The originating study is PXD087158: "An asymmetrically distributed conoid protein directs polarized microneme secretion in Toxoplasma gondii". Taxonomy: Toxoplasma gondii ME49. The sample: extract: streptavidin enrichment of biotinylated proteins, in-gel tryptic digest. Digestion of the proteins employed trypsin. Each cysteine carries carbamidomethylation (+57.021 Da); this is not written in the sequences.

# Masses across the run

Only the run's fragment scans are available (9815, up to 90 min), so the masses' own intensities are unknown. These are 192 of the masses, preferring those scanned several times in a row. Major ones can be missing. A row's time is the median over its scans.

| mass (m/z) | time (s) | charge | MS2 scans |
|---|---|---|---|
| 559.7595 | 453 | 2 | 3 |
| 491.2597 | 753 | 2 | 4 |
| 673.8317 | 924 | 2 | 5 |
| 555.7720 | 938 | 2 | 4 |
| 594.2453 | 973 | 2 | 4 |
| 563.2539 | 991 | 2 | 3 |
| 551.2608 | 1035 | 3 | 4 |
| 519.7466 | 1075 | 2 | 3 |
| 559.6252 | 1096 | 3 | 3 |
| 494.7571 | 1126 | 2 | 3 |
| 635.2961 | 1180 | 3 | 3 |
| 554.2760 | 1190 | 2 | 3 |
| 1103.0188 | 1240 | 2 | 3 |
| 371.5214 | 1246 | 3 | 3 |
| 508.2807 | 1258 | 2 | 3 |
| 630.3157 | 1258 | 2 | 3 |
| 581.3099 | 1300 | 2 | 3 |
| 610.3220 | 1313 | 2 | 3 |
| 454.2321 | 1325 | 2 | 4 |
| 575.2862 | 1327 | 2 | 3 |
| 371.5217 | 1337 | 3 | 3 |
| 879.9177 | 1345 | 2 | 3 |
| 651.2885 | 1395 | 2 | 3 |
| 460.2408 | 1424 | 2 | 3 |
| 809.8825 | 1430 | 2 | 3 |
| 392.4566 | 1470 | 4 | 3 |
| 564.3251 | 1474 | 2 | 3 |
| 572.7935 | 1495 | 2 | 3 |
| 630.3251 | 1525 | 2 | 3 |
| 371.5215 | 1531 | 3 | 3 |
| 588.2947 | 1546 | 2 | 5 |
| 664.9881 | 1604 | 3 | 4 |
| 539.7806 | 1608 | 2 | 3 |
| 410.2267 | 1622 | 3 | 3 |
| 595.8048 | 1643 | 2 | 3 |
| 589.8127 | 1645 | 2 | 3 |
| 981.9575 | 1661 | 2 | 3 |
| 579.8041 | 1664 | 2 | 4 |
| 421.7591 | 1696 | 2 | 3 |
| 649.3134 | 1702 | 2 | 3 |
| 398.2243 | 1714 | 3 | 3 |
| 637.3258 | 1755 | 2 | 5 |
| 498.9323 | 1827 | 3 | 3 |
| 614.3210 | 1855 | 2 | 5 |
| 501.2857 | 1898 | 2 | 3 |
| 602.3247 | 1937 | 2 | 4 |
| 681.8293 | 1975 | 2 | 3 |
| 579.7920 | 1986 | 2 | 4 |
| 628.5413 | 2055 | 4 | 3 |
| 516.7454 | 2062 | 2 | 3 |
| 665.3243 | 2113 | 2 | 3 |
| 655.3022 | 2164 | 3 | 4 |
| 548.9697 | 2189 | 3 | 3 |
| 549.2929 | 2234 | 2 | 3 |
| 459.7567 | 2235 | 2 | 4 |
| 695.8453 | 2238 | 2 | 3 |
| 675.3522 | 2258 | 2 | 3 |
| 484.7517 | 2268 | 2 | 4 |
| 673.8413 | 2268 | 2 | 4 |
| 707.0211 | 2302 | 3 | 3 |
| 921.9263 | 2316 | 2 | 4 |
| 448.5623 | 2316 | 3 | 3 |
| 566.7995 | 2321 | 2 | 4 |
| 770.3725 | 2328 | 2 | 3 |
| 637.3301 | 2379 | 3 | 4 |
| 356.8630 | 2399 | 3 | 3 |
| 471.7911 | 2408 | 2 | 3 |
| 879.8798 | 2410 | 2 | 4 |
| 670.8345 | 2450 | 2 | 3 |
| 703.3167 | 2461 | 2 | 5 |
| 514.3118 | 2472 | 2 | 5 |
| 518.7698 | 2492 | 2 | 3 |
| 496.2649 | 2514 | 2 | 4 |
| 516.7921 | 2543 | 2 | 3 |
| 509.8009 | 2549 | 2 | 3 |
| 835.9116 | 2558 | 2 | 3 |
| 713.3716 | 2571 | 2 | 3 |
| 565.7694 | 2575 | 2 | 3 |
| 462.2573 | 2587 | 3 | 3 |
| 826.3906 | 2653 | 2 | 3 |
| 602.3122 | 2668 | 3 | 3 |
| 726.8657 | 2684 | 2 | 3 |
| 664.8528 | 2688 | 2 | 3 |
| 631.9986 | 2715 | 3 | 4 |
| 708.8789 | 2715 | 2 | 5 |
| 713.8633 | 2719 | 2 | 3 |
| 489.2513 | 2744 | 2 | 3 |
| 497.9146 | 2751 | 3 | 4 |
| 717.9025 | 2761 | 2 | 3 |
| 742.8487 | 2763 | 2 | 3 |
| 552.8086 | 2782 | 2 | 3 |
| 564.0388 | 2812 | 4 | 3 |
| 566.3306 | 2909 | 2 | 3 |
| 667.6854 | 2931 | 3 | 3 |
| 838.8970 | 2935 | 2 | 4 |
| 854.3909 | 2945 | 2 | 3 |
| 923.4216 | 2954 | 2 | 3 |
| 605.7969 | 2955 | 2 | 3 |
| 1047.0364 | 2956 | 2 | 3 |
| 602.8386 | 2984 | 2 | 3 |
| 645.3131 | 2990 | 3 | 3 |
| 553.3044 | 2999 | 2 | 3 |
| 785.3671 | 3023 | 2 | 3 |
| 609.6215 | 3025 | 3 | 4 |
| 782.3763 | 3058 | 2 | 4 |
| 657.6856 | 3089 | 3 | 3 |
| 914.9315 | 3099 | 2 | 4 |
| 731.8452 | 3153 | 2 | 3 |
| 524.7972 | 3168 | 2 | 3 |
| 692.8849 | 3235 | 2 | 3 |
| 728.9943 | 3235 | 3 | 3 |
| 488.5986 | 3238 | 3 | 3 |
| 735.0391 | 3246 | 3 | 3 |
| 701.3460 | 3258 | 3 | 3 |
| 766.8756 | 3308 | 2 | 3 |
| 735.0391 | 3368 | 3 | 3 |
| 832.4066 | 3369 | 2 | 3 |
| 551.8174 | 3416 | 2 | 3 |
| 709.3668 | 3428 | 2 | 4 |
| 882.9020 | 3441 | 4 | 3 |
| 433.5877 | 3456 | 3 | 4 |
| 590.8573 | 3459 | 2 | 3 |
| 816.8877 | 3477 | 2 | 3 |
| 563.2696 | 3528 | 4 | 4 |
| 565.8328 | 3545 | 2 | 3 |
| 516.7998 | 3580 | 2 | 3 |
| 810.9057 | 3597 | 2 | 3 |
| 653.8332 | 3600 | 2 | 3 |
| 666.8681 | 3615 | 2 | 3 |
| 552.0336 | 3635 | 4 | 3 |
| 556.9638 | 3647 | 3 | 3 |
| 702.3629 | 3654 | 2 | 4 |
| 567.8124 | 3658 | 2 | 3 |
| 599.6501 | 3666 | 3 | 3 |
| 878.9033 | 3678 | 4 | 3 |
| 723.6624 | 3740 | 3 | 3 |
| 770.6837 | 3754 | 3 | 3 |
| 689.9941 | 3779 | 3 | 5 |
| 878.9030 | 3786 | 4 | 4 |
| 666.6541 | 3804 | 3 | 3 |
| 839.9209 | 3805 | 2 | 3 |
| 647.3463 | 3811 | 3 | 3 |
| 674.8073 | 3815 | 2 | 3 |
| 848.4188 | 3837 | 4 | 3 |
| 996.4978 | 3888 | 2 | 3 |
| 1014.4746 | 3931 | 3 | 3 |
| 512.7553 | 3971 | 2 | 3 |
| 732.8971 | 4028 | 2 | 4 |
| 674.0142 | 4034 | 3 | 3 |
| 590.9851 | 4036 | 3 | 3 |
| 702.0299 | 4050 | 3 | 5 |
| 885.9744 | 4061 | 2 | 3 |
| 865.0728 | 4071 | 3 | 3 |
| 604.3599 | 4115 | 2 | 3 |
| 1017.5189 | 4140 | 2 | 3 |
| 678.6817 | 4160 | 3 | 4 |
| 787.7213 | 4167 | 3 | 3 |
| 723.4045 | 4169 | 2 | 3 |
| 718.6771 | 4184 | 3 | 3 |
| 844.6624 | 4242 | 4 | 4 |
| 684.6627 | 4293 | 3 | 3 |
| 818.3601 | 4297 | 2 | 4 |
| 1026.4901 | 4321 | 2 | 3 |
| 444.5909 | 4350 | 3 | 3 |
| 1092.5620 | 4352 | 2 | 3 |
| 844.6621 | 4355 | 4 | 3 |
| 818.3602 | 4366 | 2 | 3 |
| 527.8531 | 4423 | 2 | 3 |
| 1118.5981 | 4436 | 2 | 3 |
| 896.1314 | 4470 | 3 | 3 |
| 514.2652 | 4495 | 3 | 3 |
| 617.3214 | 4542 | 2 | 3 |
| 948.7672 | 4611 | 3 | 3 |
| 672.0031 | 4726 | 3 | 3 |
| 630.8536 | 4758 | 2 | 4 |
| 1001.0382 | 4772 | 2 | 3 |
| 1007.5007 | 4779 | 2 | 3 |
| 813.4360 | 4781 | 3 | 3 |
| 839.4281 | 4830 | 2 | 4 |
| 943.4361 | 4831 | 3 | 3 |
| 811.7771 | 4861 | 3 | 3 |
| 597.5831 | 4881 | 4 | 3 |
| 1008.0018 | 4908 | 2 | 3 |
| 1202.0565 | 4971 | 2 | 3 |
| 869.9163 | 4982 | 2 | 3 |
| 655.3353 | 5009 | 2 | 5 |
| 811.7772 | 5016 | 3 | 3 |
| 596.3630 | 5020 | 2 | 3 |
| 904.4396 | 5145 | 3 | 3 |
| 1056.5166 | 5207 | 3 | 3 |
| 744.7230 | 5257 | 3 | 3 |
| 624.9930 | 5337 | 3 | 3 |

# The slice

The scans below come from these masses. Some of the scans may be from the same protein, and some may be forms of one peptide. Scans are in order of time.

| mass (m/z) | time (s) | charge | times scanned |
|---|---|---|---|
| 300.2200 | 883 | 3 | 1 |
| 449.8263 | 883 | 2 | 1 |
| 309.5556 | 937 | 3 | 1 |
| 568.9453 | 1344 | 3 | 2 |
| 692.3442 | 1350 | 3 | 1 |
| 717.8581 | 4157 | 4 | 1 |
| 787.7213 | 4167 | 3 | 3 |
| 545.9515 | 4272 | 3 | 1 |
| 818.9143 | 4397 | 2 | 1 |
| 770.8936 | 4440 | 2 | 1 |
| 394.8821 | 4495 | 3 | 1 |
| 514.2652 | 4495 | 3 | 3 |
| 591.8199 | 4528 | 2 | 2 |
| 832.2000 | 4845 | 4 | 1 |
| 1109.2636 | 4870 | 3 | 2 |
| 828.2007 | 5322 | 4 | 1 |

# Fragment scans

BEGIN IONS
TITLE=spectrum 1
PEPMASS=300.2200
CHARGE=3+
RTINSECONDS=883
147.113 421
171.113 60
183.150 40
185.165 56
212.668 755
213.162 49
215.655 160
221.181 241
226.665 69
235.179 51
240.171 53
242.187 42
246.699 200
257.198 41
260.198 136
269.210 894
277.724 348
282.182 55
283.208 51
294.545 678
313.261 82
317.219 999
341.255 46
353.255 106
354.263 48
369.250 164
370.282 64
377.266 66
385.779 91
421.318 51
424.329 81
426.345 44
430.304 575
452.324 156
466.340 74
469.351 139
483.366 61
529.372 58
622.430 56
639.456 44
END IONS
Plausible peptides:
  KKLVLGLK (99%)
Matched peaks: {"y1": 147.113, "int(LG)": 171.113, "int(LV-CO)": 185.165, "int(LV)": 213.162, "y4++": 215.655, "b4-NH3++": 226.665, "b4++": 235.179, "b2-NH3": 240.171, "y2-H2O": 242.187, "b2": 257.198, "y2": 260.198, "b5-NH3++": 283.208, "p-NH3+++": 294.545, "y3": 317.219, "int(KLV)": 341.255, "b3-NH3": 353.255, "b3": 370.282, "y7-NH3++": 377.266, "y7++": 385.779, "y4": 430.304, "b4-NH3": 452.324, "b4": 469.351, "y5": 529.372, "b6-NH3": 622.430, "b6": 639.456}

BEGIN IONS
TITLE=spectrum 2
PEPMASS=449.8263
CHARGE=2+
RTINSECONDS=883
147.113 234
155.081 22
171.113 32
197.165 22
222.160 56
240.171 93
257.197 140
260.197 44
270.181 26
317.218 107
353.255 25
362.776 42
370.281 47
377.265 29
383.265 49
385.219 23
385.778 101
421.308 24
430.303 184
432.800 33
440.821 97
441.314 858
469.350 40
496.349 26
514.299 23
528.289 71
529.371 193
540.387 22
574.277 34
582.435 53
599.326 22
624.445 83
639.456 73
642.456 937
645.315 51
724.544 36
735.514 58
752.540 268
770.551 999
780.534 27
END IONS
The same neutral mass as scan 1, in a different charge state and at about the same time. The peaks in common include scan 1's b4, b6, y1, y2, y3, y4, y5 and y7++.
Plausible peptides:
  KKLVLGLK (99%)
Matched peaks: {"y1": 147.113, "int(LG)": 171.113, "b2-NH3": 240.171, "b2": 257.197, "y2": 260.197, "int(VLG)": 270.181, "y3": 317.218, "b3-NH3": 353.255, "b3": 370.281, "y7-NH3++": 377.265, "int(LVLG)": 383.265, "y7++": 385.778, "y4": 430.303, "p-H2O++": 440.821, "p-NH3++": 441.314, "b4": 469.350, "y5": 529.371, "b5": 582.435, "b6": 639.456, "y6": 642.456, "a7": 724.544, "b7-NH3": 735.514, "b7": 752.540, "y7": 770.551}

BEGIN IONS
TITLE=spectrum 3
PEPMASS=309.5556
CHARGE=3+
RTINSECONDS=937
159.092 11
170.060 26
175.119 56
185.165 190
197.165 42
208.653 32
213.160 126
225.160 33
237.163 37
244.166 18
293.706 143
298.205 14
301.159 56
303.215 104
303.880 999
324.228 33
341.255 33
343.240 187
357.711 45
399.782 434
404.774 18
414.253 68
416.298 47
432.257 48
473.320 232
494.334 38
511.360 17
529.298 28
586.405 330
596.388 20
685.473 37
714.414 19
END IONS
Plausible peptides:
  KLVLGLKR (99%)
Matched peaks: {"y1": 175.119, "int(LV-CO)": 185.165, "y3++": 208.653, "int(LV)": 213.160, "b2-NH3": 225.160, "y4++": 237.163, "y5++": 293.706, "y2": 303.215, "p-NH3+++": 303.880, "b3-NH3": 324.228, "b3": 341.255, "y6++": 343.240, "y7++": 399.782, "y3": 416.298, "y4": 473.320, "b5-NH3": 494.334, "b5": 511.360, "y5": 586.405, "y6": 685.473}

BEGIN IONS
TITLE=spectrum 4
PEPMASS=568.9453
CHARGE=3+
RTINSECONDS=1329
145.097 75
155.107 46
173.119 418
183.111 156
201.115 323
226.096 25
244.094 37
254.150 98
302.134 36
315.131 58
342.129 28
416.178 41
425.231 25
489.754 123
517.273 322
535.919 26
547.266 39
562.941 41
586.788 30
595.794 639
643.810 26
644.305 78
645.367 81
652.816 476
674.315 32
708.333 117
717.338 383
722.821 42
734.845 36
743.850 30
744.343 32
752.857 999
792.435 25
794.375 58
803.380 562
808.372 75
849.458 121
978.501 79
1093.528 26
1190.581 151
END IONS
Plausible peptides:
  VTAENPDEGFKPTSGR (99%)
Matched peaks: {"b2-H2O": 183.111, "int(EN)": 244.094, "b3-H2O": 254.150, "int(TAE)": 302.134, "int(AEN)": 315.131, "int(PDE)": 342.129, "int(TAEN)": 416.178, "y8++": 425.231, "y9++": 489.754, "y5": 517.273, "y15+++": 535.919, "y10++": 547.266, "p-H2O+++": 562.941, "y11-H2O++": 586.788, "y11++": 595.794, "y12-H2O++": 643.810, "y12-NH3++": 644.305, "y6": 645.367, "y12++": 652.816, "int(PDEGFK)": 674.315, "y13-H2O++": 708.333, "y13++": 717.338, "y14-H2O++": 743.850, "y14-NH3++": 744.343, "y14++": 752.857, "y7": 792.435, "y15-H2O++": 794.375, "y15++": 803.380, "y8": 849.458, "y9": 978.501, "y10": 1093.528, "y11": 1190.581}

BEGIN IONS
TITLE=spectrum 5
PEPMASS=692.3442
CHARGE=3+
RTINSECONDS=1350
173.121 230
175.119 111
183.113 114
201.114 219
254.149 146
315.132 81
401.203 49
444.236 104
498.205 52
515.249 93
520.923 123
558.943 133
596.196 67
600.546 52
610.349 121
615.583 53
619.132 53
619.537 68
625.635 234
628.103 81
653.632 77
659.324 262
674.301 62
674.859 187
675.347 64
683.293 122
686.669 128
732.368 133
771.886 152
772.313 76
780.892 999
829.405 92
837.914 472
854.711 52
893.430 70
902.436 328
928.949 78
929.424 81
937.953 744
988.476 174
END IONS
Against scan 4, this peptide measures about 370.20 Da heavier. Moved by the same mass, divided by the ion's charge: scan 4's y10++ to 732.368 (y13++ here), y11++ to 780.892 (y14++ here), y12++ to 837.914 (y15++ here), y13++ to 902.436 (y16++ here), y14++ to 937.953 (y17++ here).
Plausible peptides:
  VTAENPDEGFKPTSGRVDR (99%)
Matched peaks: {"y1": 175.119, "b2-H2O": 183.113, "b3-H2O": 254.149, "int(AEN)": 315.132, "b4": 401.203, "y8++": 444.236, "b5": 515.249, "y17+++": 625.635, "y18+++": 659.324, "p-NH3+++": 686.669, "y13++": 732.368, "y14-H2O++": 771.886, "y14++": 780.892, "y15-NH3++": 829.405, "y15++": 837.914, "y16++": 902.436, "y17-H2O++": 928.949, "y17++": 937.953, "y18++": 988.476}

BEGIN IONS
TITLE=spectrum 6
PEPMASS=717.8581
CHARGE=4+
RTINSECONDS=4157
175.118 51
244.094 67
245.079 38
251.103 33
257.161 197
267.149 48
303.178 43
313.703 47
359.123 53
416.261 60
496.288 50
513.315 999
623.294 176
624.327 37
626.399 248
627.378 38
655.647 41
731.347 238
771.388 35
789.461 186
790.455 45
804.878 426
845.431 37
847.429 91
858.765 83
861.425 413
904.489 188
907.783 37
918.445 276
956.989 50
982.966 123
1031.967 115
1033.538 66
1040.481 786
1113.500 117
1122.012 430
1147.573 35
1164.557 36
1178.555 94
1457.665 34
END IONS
Plausible peptides:
  FFGRDPNAGDRIDFINEDYLPIQR (99%)
Matched peaks: {"y1": 175.118, "int(NE)": 244.094, "y4++": 257.161, "a2": 267.149, "y2": 303.178, "y5++": 313.703, "y3": 416.261, "y4-NH3": 496.288, "y4": 513.315, "b5": 623.294, "y5": 626.399, "b17+++": 655.647, "b13++": 731.347, "y6": 789.461, "b14++": 804.878, "y22+++": 858.765, "b15++": 861.425, "y7": 904.489, "y23+++": 907.783, "b16++": 918.445, "b17++": 982.966, "b18-NH3++": 1031.967, "y8": 1033.538, "b18++": 1040.481, "b19-NH3++": 1113.500, "b19++": 1122.012, "y9": 1147.573, "b20++": 1178.555}

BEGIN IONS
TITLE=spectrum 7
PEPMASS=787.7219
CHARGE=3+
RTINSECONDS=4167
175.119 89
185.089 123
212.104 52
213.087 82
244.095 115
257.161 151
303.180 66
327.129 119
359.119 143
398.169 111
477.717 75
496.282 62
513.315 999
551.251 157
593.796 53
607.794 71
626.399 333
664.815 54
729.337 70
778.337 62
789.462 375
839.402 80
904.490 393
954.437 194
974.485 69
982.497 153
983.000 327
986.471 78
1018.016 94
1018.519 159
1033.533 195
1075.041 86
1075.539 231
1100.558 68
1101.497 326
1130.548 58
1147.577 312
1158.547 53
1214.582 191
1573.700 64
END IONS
Against scan 6, the neutral mass is about 507.26 Da lighter. Recurring here: that scan's y2, y4, y4++, y5, y6, y7, y8 and y9. Shifted by that mass, divided by the ion's charge: that scan's b13++ to 477.717 (b9++ here), b14++ to 551.251 (b10++ here), b15++ to 607.794 (b11++ here), b16++ to 664.815 (b12++ here), b17++ to 729.337 (b13++ here).
Plausible peptides:
  DPNAGDRIDFINEDYLPIQR (99%)
Matched peaks: {"y1": 175.119, "a2": 185.089, "int(PN)": 212.104, "b2": 213.087, "int(NE)": 244.095, "y4++": 257.161, "y2": 303.180, "b3": 327.129, "int(NED)": 359.119, "b4": 398.169, "b9++": 477.717, "y4": 513.315, "b10++": 551.251, "b11++": 607.794, "y5": 626.399, "b12++": 664.815, "b13++": 729.337, "b14-NH3++": 778.337, "y6": 789.462, "b8": 839.402, "y7": 904.490, "b9": 954.437, "y16++": 982.497, "y16++ iso1": 983.000, "y17++": 1018.016, "y17++ iso1": 1018.519, "y8": 1033.533, "y18++": 1075.041, "b10": 1101.497, "y9-NH3": 1130.548, "y9": 1147.577, "b11": 1214.582}

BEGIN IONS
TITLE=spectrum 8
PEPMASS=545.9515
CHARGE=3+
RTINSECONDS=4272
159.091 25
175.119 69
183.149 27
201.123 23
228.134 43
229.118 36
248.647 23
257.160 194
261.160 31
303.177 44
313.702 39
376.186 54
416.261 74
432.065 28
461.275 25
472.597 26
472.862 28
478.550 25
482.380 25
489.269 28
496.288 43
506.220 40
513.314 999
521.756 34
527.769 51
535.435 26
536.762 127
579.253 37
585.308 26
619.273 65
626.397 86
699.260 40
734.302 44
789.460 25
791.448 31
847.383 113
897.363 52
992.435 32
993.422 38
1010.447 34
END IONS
Relative to scan 7, this peptide measures about 725.31 Da lighter. The peaks in common include that scan's y1, y2, y4, y4++, y5 and y6. Moved by the same mass: that scan's b10 to 376.186 (b3 here), b11 to 489.269 (b4 here).
Plausible peptides:
  IDFINEDYLPIQR (99%)
Matched peaks: {"y1": 175.119, "a2": 201.123, "int(IN)": 228.134, "b2": 229.118, "y4-NH3++": 248.647, "y4++": 257.160, "int(FI)": 261.160, "y2": 303.177, "y5++": 313.702, "b3": 376.186, "y3": 416.261, "a4": 461.275, "b4": 489.269, "y4-NH3": 496.288, "y4": 513.314, "b5-H2O": 585.308, "y5": 626.397, "y6": 789.460, "b7": 847.383, "b8-H2O": 992.435, "b8-NH3": 993.422, "b8": 1010.447}

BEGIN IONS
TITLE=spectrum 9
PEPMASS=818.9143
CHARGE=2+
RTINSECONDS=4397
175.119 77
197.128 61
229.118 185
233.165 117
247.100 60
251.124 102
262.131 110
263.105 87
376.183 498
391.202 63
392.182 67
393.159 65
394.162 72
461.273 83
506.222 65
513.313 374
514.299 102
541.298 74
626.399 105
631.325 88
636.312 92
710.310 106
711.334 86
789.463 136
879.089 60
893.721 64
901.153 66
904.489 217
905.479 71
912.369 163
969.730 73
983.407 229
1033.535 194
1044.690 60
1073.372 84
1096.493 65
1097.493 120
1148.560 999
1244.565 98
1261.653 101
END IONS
Relative to scan 8, the neutral mass is about 0.98 Da heavier. The peaks in common include scan 8's b2, b3, y1, y4, y5 and y6.
Plausible peptides:
  IDFIN(+0.98)EDYLPIQR (99%)
Matched peaks: {"y1": 175.119, "b2": 229.118, "int(DF)": 263.105, "b3": 376.183, "int(DYL)": 392.182, "y4": 513.313, "y5": 626.399, "y10++": 631.325, "y6": 789.463, "y7": 904.489, "y8": 1033.535, "y9": 1148.560, "y10": 1261.653}

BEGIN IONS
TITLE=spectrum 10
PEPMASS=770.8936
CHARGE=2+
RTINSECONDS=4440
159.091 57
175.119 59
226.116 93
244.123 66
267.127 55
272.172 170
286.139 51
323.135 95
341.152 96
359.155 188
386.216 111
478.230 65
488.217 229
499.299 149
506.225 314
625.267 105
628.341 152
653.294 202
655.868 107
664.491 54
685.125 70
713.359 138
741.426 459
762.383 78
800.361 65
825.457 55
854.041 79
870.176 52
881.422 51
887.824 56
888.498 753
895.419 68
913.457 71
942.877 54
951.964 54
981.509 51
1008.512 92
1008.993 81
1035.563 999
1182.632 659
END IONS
Plausible peptides:
  DDKFFFLELNPR (99%)
Matched peaks: {"y1": 175.119, "y2": 272.172, "b3": 359.155, "y3": 386.216, "a4": 478.230, "b4-H2O": 488.217, "y4": 499.299, "b4": 506.225, "y5": 628.341, "b5": 653.294, "y10++": 655.868, "y6": 741.426, "p-NH3++": 762.383, "b6": 800.361, "y7": 888.498, "y8": 1035.563, "y9": 1182.632}

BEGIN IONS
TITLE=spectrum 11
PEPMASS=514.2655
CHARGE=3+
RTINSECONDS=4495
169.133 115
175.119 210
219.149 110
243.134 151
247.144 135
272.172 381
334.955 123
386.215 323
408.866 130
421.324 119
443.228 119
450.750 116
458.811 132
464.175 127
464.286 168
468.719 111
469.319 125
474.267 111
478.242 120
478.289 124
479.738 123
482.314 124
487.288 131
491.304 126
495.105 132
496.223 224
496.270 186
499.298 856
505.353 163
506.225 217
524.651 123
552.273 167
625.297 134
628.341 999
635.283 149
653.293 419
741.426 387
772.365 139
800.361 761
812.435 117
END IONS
The same neutral mass as scan 10, in a different charge state. Recurring here: scan 10's b5, b6, y1, y2, y3, y4, y5 and y6.
Plausible peptides:
  DDKFFFLELNPR (99%)
Matched peaks: {"y1": 175.119, "int(LE)": 243.134, "y2": 272.172, "y3": 386.215, "y4": 499.298, "b4": 506.225, "a5": 625.297, "y5": 628.341, "b5-H2O": 635.283, "b5": 653.293, "y6": 741.426, "a6": 772.365, "b6": 800.361}

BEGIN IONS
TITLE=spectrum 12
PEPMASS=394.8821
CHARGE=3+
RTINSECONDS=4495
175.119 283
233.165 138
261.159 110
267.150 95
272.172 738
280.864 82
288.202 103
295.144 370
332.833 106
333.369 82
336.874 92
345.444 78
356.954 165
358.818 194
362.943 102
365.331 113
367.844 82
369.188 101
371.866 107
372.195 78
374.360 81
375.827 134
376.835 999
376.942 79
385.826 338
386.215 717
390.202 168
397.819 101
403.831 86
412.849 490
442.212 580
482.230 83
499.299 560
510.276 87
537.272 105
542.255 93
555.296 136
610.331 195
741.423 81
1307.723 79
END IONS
Compared with scan 10, the neutral mass is about 358.15 Da lighter. Recurring here: that scan's y1, y2, y3, y4 and y6. Moved by the same mass: scan 10's b5 to 295.144 (b2 here), b6 to 442.212 (b3 here).
Plausible peptides:
  FFFLELNPR (99%)
Matched peaks: {"y1": 175.119, "int(FL-CO)": 233.165, "int(FL)": 261.159, "a2": 267.150, "y2": 272.172, "b2": 295.144, "y3-NH3": 369.188, "int(FLE-H2O)": 372.195, "y3": 386.215, "int(FLE)": 390.202, "b3": 442.212, "y4": 499.299, "int(FFLE)": 537.272, "b4": 555.296, "y5-H2O": 610.331, "y6": 741.423}

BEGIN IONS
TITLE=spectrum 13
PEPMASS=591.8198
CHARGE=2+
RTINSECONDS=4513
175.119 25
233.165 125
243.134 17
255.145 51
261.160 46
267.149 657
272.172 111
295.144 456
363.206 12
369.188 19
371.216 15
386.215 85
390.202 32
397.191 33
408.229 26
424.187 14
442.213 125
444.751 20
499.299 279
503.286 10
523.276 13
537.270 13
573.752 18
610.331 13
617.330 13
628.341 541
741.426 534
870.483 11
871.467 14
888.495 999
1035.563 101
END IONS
The same neutral mass as scan 12, in a different charge state and at about the same time. The peaks in common include that scan's b2, b3, y1, y2, y3, y4 and y6.
Plausible peptides:
  FFFLELNPR (99%)
Matched peaks: {"y1": 175.119, "int(FL-CO)": 233.165, "int(LE)": 243.134, "y2-NH3": 255.145, "int(FL)": 261.160, "a2": 267.149, "y2": 272.172, "b2": 295.144, "y3-NH3": 369.188, "y6++": 371.216, "y3": 386.215, "int(FLE)": 390.202, "int(FFL)": 408.229, "b3": 442.213, "y7++": 444.751, "y4": 499.299, "int(FLEL)": 503.286, "int(FFLE)": 537.270, "y5-H2O": 610.331, "y5": 628.341, "y6": 741.426, "y7-H2O": 870.483, "y7-NH3": 871.467, "y7": 888.495, "y8": 1035.563}

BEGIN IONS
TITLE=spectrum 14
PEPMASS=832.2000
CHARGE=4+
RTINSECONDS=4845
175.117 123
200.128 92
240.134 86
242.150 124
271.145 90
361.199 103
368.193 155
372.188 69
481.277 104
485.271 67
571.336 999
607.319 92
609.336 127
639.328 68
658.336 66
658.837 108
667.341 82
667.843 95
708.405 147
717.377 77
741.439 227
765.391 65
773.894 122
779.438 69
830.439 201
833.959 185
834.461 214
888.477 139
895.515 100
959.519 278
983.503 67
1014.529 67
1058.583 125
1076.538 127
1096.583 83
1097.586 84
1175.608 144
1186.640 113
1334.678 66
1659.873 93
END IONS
Plausible peptides:
  LQVEHPVSEGVTGVNLPAAQLQVAM(+15.99)GIPLWR (99%)
Matched peaks: {"y1": 175.117, "int(PAA)": 240.134, "b2": 242.150, "y2": 361.199, "int(PAAQ)": 368.193, "int(TGVN)": 372.188, "int(PAAQL)": 481.277, "y4": 571.336, "b5": 607.319, "int(PAAQLQ)": 609.336, "b13-H2O++": 658.336, "b13++": 667.341, "b13++ iso1": 667.843, "y6": 741.439, "b15-NH3++": 765.391, "b15++": 773.894, "b16++": 830.439, "y15++": 833.959, "y15++ iso1": 834.461, "y7": 888.477, "y8-CH4SO": 895.515, "y8": 959.519, "y9": 1058.583, "b10": 1076.538, "b11": 1175.608, "y10": 1186.640, "b16": 1659.873}

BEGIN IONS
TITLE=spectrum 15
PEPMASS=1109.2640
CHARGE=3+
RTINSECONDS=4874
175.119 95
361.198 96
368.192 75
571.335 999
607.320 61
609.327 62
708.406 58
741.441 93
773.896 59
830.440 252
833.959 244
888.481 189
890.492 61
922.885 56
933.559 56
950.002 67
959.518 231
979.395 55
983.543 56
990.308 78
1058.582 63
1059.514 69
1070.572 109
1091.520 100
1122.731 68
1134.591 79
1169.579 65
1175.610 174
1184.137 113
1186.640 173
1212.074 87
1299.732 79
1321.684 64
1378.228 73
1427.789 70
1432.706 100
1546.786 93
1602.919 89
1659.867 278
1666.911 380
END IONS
Same neutral mass as scan 14, at another charge and at about the same time. Shared peaks include scan 14's y2, y4, y6, y7, y8, y9, y10 and y15++.
Plausible peptides:
  LQVEHPVSEGVTGVNLPAAQLQVAM(+15.99)GIPLWR (99%)
Matched peaks: {"y1": 175.119, "y2": 361.198, "int(PAAQ)": 368.192, "y4": 571.335, "b5": 607.320, "y6": 741.441, "b15++": 773.896, "b16++": 830.440, "y15++": 833.959, "y7": 888.481, "b19++": 950.002, "y8": 959.518, "y9": 1058.582, "b10-NH3": 1059.514, "b21++": 1070.572, "b11": 1175.610, "b23++": 1184.137, "y10": 1186.640, "y11": 1299.732, "b26++": 1321.684, "b27++": 1378.228, "y12": 1427.789, "b15": 1546.786, "y15-CH4SO": 1602.919, "b16": 1659.867, "y15": 1666.911}

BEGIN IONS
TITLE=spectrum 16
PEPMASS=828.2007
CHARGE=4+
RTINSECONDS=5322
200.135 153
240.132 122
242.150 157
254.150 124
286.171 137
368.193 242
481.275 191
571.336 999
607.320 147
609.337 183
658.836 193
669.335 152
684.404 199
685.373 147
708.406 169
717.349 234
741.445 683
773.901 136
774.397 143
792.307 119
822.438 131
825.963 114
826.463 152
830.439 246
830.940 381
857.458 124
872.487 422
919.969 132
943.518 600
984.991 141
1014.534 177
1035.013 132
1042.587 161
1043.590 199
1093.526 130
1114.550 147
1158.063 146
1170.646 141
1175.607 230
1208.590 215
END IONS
Relative to scan 15, this peptide measures about 16.00 Da lighter. Shared peaks include scan 15's b5, b11, b15++, b16++, y4 and y6. Shifted by that mass, divided by the ion's charge: scan 15's y7 to 872.487, y8 to 943.518, y9 to 1042.587, y10 to 1170.646, y15++ to 825.963.
Plausible peptides:
  LQVEHPVSEGVTGVNLPAAQLQVAMGIPLWR (90%)
Matched peaks: {"b2": 242.150, "y4++": 286.171, "int(PAAQ)": 368.193, "int(PAAQL)": 481.275, "y4": 571.336, "b5": 607.320, "int(PAAQLQ)": 609.337, "y6": 741.445, "b15++": 773.901, "b15++ iso1": 774.397, "y15++": 825.963, "y15++ iso1": 826.463, "b16++": 830.439, "b16++ iso1": 830.940, "y7": 872.487, "y8": 943.518, "y9": 1042.587, "y9 iso1": 1043.590, "y10": 1170.646, "b11": 1175.607}

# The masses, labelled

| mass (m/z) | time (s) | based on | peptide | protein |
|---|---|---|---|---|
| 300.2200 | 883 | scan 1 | KKLVLGLK | Acetyl-CoA carboxylase ACC1 (A0A7J6KFZ0) |
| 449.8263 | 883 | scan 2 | KKLVLGLK | Acetyl-CoA carboxylase ACC1 (A0A7J6KFZ0) |
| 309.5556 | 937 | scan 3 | KLVLGLKR | Acetyl-CoA carboxylase ACC1 (A0A7J6KFZ0) |
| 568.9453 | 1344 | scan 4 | VTAENPDEGFKPTSGR | Acetyl-CoA carboxylase ACC1 (A0A7J6KFZ0) |
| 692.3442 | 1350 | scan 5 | VTAENPDEGFKPTSGRVDR | Acetyl-CoA carboxylase ACC1 (A0A7J6KFZ0) |
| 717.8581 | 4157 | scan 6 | FFGRDPNAGDRIDFINEDYLPIQR | Acetyl-CoA carboxylase ACC1 (A0A7J6KFZ0) |
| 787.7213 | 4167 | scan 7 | DPNAGDRIDFINEDYLPIQR | Acetyl-CoA carboxylase ACC1 (A0A7J6KFZ0) |
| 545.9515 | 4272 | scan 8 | IDFINEDYLPIQR | Acetyl-CoA carboxylase ACC1 (A0A7J6KFZ0) |
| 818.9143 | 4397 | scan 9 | IDFIN(+0.98)EDYLPIQR | Acetyl-CoA carboxylase ACC1 (A0A7J6KFZ0) |
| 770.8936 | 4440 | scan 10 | DDKFFFLELNPR | Acetyl-CoA carboxylase ACC1 (A0A7J6KFZ0) |
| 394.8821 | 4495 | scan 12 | FFFLELNPR | Acetyl-CoA carboxylase ACC1 (A0A7J6KFZ0) |
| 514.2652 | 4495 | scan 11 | DDKFFFLELNPR | Acetyl-CoA carboxylase ACC1 (A0A7J6KFZ0) |
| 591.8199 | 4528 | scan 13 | FFFLELNPR | Acetyl-CoA carboxylase ACC1 (A0A7J6KFZ0) |
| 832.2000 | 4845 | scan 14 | LQVEHPVSEGVTGVNLPAAQLQVAM(+15.99)GIPLWR | Acetyl-CoA carboxylase ACC1 (A0A7J6KFZ0) |
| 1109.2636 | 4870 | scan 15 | LQVEHPVSEGVTGVNLPAAQLQVAM(+15.99)GIPLWR | Acetyl-CoA carboxylase ACC1 (A0A7J6KFZ0) |
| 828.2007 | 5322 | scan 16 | LQVEHPVSEGVTGVNLPAAQLQVAMGIPLWR | Acetyl-CoA carboxylase ACC1 (A0A7J6KFZ0) |

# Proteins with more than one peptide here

- Scans 1, 2, 3, 4, 5, 6, 7, 8, 9, 10, 11, 12, 13, 14, 15 and 16: 10 peptides of Acetyl-CoA carboxylase ACC1 (TGRH88_000360, A0A7J6KFZ0). These scans cover residues 634-676, 683-706, 713-731 and 775-783 of its 2600 residues.